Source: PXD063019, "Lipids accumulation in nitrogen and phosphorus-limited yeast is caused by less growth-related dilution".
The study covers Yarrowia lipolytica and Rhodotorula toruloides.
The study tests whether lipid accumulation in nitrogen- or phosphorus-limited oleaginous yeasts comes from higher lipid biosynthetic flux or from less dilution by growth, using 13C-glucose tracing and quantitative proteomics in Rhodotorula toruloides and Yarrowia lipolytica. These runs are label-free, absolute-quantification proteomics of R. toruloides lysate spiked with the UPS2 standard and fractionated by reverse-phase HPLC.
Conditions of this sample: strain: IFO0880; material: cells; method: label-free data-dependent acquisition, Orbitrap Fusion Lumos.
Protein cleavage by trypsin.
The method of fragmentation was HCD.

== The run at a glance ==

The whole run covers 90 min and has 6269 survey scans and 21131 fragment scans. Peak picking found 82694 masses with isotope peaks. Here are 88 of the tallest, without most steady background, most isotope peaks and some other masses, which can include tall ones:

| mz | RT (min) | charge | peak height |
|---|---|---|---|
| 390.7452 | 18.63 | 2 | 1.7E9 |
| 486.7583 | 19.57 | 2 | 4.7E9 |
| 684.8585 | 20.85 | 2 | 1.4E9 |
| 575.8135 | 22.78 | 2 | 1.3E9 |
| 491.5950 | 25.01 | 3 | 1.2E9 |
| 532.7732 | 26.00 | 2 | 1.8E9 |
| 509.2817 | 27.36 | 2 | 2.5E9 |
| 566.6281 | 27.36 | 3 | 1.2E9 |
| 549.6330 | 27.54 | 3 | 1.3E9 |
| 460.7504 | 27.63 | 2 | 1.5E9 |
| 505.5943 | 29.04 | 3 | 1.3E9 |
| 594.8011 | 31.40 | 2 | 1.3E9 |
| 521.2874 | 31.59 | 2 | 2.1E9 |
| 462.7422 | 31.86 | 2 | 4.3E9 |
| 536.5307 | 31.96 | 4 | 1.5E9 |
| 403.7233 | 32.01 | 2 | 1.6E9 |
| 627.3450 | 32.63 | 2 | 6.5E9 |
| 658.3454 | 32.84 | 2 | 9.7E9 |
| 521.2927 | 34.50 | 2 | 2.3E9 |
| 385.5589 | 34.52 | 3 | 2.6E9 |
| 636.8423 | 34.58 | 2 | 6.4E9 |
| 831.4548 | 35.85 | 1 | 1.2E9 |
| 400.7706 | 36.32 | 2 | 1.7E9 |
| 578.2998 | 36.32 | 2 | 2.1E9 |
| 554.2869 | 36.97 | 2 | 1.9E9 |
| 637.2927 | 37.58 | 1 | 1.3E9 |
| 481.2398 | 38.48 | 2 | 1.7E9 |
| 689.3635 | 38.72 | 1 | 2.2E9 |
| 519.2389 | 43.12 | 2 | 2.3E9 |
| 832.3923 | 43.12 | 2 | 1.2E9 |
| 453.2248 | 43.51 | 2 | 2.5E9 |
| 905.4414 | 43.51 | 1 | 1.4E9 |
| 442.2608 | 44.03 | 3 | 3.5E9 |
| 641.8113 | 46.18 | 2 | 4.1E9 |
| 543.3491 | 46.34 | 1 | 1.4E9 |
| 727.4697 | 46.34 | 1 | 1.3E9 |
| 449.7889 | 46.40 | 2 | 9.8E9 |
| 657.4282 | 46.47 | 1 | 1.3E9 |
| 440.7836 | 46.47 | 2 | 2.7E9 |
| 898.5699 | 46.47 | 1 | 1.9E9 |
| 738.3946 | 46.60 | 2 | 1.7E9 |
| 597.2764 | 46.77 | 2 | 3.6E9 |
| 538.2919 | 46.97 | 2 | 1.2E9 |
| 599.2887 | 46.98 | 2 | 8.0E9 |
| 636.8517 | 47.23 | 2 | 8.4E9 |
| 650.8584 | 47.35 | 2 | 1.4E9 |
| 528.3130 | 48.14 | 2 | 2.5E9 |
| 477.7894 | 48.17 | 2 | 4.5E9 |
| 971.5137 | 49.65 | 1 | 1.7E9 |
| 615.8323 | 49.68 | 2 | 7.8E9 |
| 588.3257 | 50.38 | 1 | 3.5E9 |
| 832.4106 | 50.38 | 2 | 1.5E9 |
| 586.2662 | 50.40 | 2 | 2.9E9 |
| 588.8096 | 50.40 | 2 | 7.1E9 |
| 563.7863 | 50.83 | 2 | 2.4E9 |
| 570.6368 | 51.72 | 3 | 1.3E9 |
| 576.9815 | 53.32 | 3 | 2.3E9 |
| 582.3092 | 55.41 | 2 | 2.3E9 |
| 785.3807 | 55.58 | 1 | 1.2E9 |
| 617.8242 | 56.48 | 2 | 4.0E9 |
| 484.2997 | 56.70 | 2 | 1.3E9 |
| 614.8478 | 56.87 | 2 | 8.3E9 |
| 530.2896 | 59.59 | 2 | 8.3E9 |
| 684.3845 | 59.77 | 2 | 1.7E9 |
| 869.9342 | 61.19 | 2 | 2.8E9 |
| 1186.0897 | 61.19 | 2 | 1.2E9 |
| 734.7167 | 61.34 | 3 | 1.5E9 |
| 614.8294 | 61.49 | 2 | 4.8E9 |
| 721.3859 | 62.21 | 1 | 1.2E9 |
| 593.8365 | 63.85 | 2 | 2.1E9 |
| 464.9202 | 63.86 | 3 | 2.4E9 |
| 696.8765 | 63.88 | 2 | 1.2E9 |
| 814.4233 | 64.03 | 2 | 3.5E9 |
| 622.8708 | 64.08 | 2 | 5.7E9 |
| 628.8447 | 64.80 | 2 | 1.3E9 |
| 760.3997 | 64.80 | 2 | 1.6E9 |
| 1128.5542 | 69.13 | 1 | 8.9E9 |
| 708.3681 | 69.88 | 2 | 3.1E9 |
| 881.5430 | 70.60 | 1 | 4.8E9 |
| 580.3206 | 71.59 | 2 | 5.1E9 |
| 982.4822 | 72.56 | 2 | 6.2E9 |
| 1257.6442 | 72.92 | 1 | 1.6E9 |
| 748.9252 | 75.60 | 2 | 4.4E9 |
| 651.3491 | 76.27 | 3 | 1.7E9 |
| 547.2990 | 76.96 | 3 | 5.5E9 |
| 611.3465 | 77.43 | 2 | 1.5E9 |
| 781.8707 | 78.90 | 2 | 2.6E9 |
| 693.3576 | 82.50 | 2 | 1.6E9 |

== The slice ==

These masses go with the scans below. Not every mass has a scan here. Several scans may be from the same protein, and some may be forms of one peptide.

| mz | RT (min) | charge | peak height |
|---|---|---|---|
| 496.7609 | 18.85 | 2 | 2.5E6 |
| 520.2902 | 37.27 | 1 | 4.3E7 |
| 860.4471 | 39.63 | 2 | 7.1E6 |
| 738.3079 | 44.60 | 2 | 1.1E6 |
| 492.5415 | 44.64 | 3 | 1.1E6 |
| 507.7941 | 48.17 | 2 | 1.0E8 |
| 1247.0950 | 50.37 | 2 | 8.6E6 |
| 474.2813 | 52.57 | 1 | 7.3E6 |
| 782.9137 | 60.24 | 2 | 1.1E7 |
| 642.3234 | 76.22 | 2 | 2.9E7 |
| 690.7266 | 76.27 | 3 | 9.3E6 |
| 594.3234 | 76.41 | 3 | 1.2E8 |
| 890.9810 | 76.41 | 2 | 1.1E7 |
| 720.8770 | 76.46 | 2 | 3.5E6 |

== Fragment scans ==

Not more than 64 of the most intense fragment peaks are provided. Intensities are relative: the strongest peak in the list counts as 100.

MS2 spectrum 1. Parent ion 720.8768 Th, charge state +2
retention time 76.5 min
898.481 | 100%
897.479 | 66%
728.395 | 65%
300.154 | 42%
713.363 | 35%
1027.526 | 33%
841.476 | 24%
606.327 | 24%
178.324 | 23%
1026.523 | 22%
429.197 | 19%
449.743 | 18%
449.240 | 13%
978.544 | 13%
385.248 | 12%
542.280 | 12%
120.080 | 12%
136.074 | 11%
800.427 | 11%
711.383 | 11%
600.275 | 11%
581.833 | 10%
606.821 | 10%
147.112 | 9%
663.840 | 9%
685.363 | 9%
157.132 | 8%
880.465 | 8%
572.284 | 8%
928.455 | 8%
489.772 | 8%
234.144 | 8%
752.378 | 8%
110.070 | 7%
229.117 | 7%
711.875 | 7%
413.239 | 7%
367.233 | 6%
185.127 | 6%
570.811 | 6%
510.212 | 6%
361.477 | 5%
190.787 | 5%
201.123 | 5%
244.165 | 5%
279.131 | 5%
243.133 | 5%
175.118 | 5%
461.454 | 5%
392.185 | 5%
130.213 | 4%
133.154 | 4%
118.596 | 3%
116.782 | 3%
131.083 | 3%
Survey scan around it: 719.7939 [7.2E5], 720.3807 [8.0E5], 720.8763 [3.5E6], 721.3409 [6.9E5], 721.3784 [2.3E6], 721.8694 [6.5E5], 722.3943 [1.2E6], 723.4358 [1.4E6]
Explained peaks: {"y8": 728.395, "int. DLA": 300.154, "b6": 713.363, "y9": 841.476, "y10": 978.544, "imm. Y": 136.074, "b5": 600.275, "y12^2": 581.833, "y1": 147.112, "a6": 685.363, "a5": 572.284, "y10^2": 489.772, "y2": 234.144, "imm. H": 110.070, "p-H2O^2": 711.875, "b3": 392.185}
Potential peptides:
  YDLAHLPSPAAASK | 99%
Protein: FGENESH: predicted gene_2.592 protein (FGENESH: predicted gene_2.592, A0A0K3CA84)

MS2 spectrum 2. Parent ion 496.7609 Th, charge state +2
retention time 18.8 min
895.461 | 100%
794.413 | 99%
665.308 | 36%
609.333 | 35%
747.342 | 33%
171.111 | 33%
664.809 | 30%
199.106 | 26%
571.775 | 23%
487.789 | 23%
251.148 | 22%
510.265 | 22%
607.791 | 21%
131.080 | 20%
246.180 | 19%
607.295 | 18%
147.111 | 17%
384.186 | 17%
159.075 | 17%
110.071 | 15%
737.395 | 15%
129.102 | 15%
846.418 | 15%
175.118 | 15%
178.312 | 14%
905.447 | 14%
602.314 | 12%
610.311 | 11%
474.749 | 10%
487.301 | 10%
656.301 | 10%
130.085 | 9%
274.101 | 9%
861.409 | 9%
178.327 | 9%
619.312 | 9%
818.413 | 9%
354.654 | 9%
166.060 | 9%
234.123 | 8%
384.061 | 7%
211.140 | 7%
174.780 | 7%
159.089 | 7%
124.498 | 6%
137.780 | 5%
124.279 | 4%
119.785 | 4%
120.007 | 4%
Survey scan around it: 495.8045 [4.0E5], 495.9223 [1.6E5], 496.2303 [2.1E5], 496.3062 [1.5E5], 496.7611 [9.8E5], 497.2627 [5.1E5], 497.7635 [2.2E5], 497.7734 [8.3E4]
Explained peaks: {"y8": 895.461, "y7": 794.413, "y5": 609.333, "a2": 171.111, "b2": 199.106, "y4": 510.265, "int. TG-CO": 131.080, "b4": 384.186, "int. TG": 159.075, "y6": 737.395, "y1": 175.118}
Potential peptides:
  PTGQVTYAR | 99%
Protein: glutamate-5-semialdehyde dehydrogenase (Rt10032_c06g3001, A0A511KHQ6)

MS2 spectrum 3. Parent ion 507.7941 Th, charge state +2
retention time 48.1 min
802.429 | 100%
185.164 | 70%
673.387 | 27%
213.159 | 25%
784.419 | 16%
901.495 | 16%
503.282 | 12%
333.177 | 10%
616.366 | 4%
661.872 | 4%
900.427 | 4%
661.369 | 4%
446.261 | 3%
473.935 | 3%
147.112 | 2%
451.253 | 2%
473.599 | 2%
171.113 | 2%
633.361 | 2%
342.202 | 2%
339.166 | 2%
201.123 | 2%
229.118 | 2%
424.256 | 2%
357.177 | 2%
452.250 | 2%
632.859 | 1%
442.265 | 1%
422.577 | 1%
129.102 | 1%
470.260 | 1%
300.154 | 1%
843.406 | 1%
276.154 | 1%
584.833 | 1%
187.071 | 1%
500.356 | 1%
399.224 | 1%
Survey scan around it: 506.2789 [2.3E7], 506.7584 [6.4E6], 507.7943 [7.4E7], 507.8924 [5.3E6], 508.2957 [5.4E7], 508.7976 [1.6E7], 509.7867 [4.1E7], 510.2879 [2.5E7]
Explained peaks: {"y8": 802.429, "a2": 185.164, "y7": 673.387, "b2": 213.159, "y8-H2O": 784.419, "y9": 901.495, "y5": 503.282, "y3": 333.177, "y6": 616.366, "y4": 446.261, "y1": 147.112, "y9^2": 451.253, "int. GL": 171.113, "b3": 342.202, "int. VE-CO": 201.123, "int. VE": 229.118, "int. EGLG": 357.177, "y1-H2O": 129.102, "int. EGL": 300.154, "y2": 276.154, "int. EG": 187.071, "b4": 399.224}
Potential peptides:
  LVEGLGIGEK | 99%
Protein: glutamate-5-semialdehyde dehydrogenase (Rt10032_c06g3001, A0A511KHQ6)

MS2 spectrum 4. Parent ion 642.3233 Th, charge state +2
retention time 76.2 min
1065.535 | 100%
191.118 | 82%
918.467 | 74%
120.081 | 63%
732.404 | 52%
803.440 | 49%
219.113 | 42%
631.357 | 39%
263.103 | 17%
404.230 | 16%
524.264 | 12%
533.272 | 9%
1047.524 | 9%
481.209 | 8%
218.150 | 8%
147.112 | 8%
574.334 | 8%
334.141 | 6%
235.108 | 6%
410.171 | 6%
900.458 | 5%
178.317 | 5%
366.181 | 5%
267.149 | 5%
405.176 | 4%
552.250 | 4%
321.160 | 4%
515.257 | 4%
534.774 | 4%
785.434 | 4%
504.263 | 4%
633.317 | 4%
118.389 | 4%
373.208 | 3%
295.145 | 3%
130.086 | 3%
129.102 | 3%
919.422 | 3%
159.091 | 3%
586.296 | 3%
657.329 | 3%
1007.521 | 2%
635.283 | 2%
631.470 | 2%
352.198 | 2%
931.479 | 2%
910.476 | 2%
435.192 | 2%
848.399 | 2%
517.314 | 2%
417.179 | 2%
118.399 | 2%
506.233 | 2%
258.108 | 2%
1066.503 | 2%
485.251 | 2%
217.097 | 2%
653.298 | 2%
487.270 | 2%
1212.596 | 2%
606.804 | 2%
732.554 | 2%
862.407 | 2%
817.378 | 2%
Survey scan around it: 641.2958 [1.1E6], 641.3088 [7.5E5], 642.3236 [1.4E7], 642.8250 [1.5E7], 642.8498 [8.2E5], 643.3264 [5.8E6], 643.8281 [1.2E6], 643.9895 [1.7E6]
Explained peaks: {"y10": 1065.535, "a2": 191.118, "y9": 918.467, "imm. F": 120.081, "y7": 732.404, "y8": 803.440, "b2": 219.113, "y6": 631.357, "int. FD": 263.103, "y3": 404.230, "y10-H2O^2": 524.264, "y10^2": 533.272, "y10-H2O": 1047.524, "b4": 481.209, "y2": 218.150, "y1": 147.112, "y5": 574.334, "int. FDA": 334.141, "int. FD-CO": 235.108, "int. FFD": 410.171, "y9-H2O": 900.458, "b3": 366.181, "int. FF-CO": 267.149, "b5": 552.250, "y8-H2O": 785.434, "p-H2O^2": 633.317, "int. FF": 295.145, "y1-NH3": 130.086, "y1-H2O": 129.102, "imm. W": 159.091, "b6-H2O": 635.283, "y4": 517.314, "b10": 1066.503, "b6": 653.298, "y11": 1212.596, "y11^2": 606.804, "b9-H2O": 862.407}
Potential peptides:
  AFFDATGGLWAK | 99%
Protein: GDP/GTP exchange factor Sec2p (Rt10032_c09g3883, A0A511KJ09)

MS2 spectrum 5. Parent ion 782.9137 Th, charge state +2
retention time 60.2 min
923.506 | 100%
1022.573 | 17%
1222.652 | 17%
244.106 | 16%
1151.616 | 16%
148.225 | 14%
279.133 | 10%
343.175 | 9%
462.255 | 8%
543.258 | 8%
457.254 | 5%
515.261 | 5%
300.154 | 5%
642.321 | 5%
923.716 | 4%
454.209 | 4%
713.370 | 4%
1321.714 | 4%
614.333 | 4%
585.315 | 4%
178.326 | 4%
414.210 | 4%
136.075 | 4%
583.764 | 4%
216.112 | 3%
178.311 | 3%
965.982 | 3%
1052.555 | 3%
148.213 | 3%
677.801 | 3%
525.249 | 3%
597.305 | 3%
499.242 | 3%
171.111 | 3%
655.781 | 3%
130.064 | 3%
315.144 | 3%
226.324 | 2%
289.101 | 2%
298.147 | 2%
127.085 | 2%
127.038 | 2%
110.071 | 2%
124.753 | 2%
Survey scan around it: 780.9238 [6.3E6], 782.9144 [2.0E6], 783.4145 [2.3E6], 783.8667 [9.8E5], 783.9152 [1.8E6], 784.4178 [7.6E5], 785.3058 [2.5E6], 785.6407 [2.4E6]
Explained peaks: {"y8": 923.506, "y9": 1022.573, "y11": 1222.652, "b2": 244.106, "y10": 1151.616, "b3": 343.175, "y8^2": 462.255, "b5": 543.258, "y4": 457.254, "a5": 515.261, "int. VAE": 300.154, "b6": 642.321, "y6": 713.370, "y12": 1321.714, "a6": 614.333, "y5": 585.315, "b4": 414.210, "a2": 216.112, "b5-H2O": 525.249, "int. VA": 171.111}
Potential peptides:
  GWVAEVPLQQGPQR | 99%
Protein: Serine/threonine-protein phosphatase 2A activator (AAT19DRAFT_9237, A0A2T0AJJ6)

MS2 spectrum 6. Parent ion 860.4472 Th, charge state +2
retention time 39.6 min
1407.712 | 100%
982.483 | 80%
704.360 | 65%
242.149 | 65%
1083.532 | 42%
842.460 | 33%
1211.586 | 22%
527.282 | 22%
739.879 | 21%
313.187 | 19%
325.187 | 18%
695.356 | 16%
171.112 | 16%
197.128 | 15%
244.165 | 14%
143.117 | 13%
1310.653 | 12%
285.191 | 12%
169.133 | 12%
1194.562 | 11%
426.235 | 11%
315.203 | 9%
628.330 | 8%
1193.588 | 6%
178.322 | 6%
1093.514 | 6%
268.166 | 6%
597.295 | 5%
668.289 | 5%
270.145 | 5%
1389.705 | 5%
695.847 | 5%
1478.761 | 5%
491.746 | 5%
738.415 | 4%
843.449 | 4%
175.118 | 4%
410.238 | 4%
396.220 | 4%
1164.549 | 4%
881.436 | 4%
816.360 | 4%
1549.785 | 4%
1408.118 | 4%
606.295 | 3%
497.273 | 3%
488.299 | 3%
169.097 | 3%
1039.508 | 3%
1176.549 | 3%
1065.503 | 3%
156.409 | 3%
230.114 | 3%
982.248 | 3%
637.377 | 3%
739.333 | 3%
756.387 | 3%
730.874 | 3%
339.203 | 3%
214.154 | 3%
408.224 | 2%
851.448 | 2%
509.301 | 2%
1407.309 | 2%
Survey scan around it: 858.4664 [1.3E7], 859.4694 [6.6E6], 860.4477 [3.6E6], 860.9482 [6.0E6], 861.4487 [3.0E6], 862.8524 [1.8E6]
Explained peaks: {"y13": 1407.712, "y9": 982.483, "y13^2": 704.360, "b3": 242.149, "y10": 1083.532, "y11": 1211.586, "y5": 527.282, "y14^2": 739.879, "b4": 313.187, "int. PVQ": 325.187, "y13-H2O^2": 695.356, "b2": 171.112, "int. PV": 197.128, "y2": 244.165, "a2": 143.117, "y12": 1310.653, "a4": 285.191, "int. PV-CO": 169.133, "y11-NH3": 1194.562, "int. PVQT": 426.235, "y3": 315.203, "y6": 628.330, "y11-H2O": 1193.588, "int. APV": 268.166, "y11-H2O^2": 597.295, "int. PEQTPD": 668.289, "y13-H2O": 1389.705, "y13-NH3^2": 695.847, "y14": 1478.761, "y9^2": 491.746, "b8": 738.415, "b5": 410.238, "y15": 1549.785, "y11^2": 606.295, "int. AP": 169.097, "int. QT": 230.114, "y7": 756.387, "y14-H2O^2": 730.874, "int. VAAP": 339.203, "a3": 214.154, "p-H2O^2": 851.448}
Potential peptides:
  AVAAPVQTPEQTPDAPK | 99%
Protein: FGENESH: predicted gene_2.592 protein (FGENESH: predicted gene_2.592, A0A0K3CA84)

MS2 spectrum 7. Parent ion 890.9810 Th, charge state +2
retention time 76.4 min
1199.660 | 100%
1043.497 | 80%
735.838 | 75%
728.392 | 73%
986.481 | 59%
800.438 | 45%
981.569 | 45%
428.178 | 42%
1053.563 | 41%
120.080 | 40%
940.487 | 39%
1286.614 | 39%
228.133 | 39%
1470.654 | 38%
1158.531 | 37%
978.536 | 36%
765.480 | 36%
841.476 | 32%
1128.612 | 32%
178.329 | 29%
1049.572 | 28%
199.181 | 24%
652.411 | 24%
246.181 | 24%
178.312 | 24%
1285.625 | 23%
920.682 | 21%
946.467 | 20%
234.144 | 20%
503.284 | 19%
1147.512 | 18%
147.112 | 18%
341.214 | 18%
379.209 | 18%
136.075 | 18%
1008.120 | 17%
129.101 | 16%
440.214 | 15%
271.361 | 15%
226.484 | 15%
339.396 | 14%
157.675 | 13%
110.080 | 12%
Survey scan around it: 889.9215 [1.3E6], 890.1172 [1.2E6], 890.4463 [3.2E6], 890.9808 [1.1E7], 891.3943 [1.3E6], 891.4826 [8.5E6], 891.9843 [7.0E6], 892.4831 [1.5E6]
Relative to scan 1, the neutral mass is about 340.21 Da heavier. Recurring here: scan 1's y1, y2, y8, y9 and y10. Moved by the same mass: that scan's b5 to 940.487 (b8 here), b6 to 1053.563 (b9 here).
Explained peaks: {"y8": 728.392, "b9": 1053.563, "b8": 940.487, "b2": 228.133, "y10": 978.536, "y9": 841.476, "y11": 1049.572, "y2": 234.144, "y1": 147.112, "b3": 341.214, "imm. Y": 136.075, "y1-H2O": 129.101}
Potential peptides:
  INLYDLAHLPSPAAASK | 99%
Protein: FGENESH: predicted gene_2.592 protein (FGENESH: predicted gene_2.592, A0A0K3CA84)

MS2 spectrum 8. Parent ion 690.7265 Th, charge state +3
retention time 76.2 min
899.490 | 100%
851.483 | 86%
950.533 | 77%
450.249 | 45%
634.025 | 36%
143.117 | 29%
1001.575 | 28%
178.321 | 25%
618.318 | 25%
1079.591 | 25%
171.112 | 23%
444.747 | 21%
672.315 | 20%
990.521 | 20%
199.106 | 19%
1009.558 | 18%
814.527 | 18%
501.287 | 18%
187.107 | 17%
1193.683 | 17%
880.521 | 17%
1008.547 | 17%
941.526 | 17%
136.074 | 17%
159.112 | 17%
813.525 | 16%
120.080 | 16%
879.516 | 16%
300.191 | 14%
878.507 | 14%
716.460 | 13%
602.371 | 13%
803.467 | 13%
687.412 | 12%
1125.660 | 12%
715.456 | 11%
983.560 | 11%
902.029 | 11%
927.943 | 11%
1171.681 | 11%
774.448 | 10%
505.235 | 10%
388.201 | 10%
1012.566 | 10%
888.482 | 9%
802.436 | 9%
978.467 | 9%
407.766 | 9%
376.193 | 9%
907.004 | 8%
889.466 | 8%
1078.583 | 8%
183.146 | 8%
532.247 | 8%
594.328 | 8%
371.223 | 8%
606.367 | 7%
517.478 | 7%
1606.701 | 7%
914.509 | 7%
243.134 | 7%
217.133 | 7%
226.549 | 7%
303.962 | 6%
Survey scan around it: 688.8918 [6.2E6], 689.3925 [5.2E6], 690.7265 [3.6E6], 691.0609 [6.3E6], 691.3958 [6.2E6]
Explained peaks: {"y8": 899.490, "y15^2": 851.483, "y17^2": 950.533, "y8^2": 450.249, "y17^3": 634.025, "a2": 143.117, "y5": 618.318, "b2": 171.112, "int. PT": 199.106, "y17-H2O^2": 941.526, "y10": 1125.660, "b11": 1171.681, "y4": 505.235, "y9": 1012.566, "y7": 802.436, "y3": 376.193, "int. LE": 243.134}
Potential peptides:
  AVPTPIQHTLIPLALESNR | 99%
Protein: a variant or close relative of glutamate-5-semialdehyde dehydrogenase (Rt10032_c06g3001, A0A511KHQ6)

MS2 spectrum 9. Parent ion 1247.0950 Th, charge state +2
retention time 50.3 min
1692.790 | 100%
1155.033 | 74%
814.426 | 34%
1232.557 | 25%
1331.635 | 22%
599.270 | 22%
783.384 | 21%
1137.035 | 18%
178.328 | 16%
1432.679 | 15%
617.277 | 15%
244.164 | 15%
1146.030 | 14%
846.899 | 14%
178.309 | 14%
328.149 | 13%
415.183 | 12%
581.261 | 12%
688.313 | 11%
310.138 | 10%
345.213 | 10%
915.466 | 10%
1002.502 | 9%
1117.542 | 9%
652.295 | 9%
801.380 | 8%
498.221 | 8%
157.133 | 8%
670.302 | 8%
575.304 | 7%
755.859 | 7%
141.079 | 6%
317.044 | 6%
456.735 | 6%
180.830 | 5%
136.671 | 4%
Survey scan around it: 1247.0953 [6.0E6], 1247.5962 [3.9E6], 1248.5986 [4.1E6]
Explained peaks: {"y16": 1692.790, "y22^2": 1155.033, "y8": 814.426, "y12": 1232.557, "y13": 1331.635, "b8-H2O": 783.384, "y14": 1432.679, "int. PTESTT": 617.277, "y2": 244.164, "y22-H2O^2": 1146.030, "y16^2": 846.899, "int. PTE": 328.149, "int. PTES": 415.183, "int. PTE-H2O": 310.138, "y3": 345.213, "y9": 915.466, "y10": 1002.502, "y11": 1117.542, "a2": 157.133, "y5": 575.304}
Potential peptides:
  AIPTESTTPYTVDDSTPAATETPK | 99%
Protein: a variant or close relative of GDP/GTP exchange factor Sec2p (Rt10032_c09g3883, A0A511KJ09)

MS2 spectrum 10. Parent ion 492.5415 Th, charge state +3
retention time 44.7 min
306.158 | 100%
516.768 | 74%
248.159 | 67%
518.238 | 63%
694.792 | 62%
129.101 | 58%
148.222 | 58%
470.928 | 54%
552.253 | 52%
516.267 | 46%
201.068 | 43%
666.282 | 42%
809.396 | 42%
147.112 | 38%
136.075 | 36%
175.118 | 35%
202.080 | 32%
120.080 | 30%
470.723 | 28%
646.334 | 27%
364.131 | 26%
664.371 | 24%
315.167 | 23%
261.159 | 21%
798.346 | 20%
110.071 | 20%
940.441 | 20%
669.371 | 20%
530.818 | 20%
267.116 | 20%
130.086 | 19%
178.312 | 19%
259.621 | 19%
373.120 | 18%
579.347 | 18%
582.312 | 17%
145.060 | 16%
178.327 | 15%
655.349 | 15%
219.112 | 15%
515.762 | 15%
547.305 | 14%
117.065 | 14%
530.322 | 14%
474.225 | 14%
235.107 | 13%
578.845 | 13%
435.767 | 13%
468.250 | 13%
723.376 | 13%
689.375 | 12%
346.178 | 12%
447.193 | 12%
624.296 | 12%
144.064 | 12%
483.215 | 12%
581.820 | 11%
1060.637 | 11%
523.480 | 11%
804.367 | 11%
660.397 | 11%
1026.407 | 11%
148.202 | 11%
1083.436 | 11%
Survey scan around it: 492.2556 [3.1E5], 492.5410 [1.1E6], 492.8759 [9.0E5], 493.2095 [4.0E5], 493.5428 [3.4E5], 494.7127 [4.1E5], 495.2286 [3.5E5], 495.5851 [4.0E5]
Explained peaks: {"y2": 306.158, "y4": 518.238, "y10^2": 694.792, "y8^2": 552.253, "y9^2": 666.282, "y6": 809.396, "imm. Y": 136.075, "y1": 175.118, "y7^2": 470.723, "y5": 646.334, "y7": 940.441, "y4^2": 259.621, "b3": 373.120, "b2": 145.060, "a2": 117.065}
Potential peptides:
  SGC[Nethylmaleimide]YMYKPDMR | 99%
Protein: arginyltransferase (AAT19DRAFT_12516, A0A2T0AGG3)

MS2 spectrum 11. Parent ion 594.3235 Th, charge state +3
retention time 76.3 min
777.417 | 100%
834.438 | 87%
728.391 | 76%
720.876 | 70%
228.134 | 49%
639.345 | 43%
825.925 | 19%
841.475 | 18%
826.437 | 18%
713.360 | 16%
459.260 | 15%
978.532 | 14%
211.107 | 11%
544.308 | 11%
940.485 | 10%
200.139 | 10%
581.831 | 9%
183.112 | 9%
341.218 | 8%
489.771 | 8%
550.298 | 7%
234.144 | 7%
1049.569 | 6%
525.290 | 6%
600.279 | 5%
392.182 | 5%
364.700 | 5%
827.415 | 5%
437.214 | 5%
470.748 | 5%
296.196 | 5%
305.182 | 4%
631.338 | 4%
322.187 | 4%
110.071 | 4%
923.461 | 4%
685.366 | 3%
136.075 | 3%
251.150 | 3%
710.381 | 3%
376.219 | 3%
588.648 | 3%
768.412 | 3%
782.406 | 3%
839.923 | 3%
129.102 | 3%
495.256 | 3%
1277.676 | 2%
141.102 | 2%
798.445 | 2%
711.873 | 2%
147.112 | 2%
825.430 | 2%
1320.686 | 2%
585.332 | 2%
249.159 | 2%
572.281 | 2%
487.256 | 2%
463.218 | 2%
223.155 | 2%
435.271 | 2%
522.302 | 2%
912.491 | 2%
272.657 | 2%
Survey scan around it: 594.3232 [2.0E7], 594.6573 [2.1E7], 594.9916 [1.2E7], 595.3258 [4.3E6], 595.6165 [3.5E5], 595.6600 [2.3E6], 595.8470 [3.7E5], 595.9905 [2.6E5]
The same neutral mass as scan 7, at another charge and at about the same time. Shared peaks include scan 7's b3, b8, y1, y2, y8, y9, y10 and y11.
Explained peaks: {"y15^2": 777.417, "y16^2": 834.438, "y8": 728.391, "y14^2": 720.876, "b2": 228.134, "y13^2": 639.345, "y16-NH3^2": 825.925, "y9": 841.475, "y10": 978.532, "b2-NH3": 211.107, "y6": 544.308, "b8": 940.485, "a2": 200.139, "y12^2": 581.831, "b3": 341.218, "y10^2": 489.771, "y2": 234.144, "y11": 1049.569, "y11^2": 525.290, "int. LYD": 392.182, "y8^2": 364.700, "int. DLAH": 437.214, "b8^2": 470.748, "y3": 305.182, "y7": 631.338, "int. LAH": 322.187, "imm. H": 110.071, "b8-NH3": 923.461, "imm. Y": 136.075, "int. HL": 251.150, "y8-H2O": 710.381, "y4": 376.219, "p-NH3^3": 588.648, "y15-H2O^2": 768.412, "y1-H2O": 129.102, "int. PSPAAA": 495.256, "y13": 1277.676, "y14-H2O^2": 711.873, "y1": 147.112, "y16-H2O^2": 825.430, "b4-NH3": 487.256, "int. YDLA": 463.218, "int. HL-CO": 223.155, "int. LAHL": 435.271, "a8": 912.491, "y6^2": 272.657}
Potential peptides:
  INLYDLAHLPSPAAASK | 99%
Protein: FGENESH: predicted gene_2.592 protein (FGENESH: predicted gene_2.592, A0A0K3CA84)

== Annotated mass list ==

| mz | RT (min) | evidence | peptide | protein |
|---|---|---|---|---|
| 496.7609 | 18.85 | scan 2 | PTGQVTYAR | glutamate-5-semialdehyde dehydrogenase (A0A511KHQ6) |
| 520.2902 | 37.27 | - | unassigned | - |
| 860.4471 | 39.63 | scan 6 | AVAAPVQTPEQTPDAPK | FGENESH: predicted gene_2.592 protein (A0A0K3CA84) |
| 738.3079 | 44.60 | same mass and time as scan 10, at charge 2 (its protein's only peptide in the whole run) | SGC[Nethylmaleimide]YMYKPDMR | arginyltransferase (A0A2T0AGG3) (rests on one peptide) |
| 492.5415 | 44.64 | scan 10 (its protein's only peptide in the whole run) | SGC[Nethylmaleimide]YMYKPDMR | arginyltransferase (A0A2T0AGG3) (rests on one peptide) |
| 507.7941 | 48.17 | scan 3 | LVEGLGIGEK | glutamate-5-semialdehyde dehydrogenase (A0A511KHQ6) |
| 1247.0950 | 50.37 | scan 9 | AIPTESTTPYTVDDSTPAATETPK | a variant or close relative of GDP/GTP exchange factor Sec2p (A0A511KJ09) |
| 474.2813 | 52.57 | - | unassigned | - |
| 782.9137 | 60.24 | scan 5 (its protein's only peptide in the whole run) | GWVAEVPLQQGPQR | Serine/threonine-protein phosphatase 2A activator (A0A2T0AJJ6) (rests on one peptide) |
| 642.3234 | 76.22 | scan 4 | AFFDATGGLWAK | GDP/GTP exchange factor Sec2p (A0A511KJ09) |
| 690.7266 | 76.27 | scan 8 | AVPTPIQHTLIPLALESNR | a variant or close relative of glutamate-5-semialdehyde dehydrogenase (A0A511KHQ6) |
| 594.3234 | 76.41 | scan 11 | INLYDLAHLPSPAAASK | FGENESH: predicted gene_2.592 protein (A0A0K3CA84) |
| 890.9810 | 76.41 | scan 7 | INLYDLAHLPSPAAASK | FGENESH: predicted gene_2.592 protein (A0A0K3CA84) |
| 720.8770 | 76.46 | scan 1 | YDLAHLPSPAAASK | FGENESH: predicted gene_2.592 protein (A0A0K3CA84) |

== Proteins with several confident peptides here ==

- Scans 1, 6, 7 and 11: 3 peptides of FGENESH: predicted gene_2.592 protein (FGENESH: predicted gene_2.592, A0A0K3CA84). These scans cover residues 45-61 and 389-405 of its 502 residues.
- Scans 2, 3 and 8: 3 peptides of glutamate-5-semialdehyde dehydrogenase (Rt10032_c06g3001, A0A511KHQ6) or of its close relatives.
- Scans 4 and 9: 2 peptides of GDP/GTP exchange factor Sec2p (Rt10032_c09g3883, A0A511KJ09) or of its close relatives.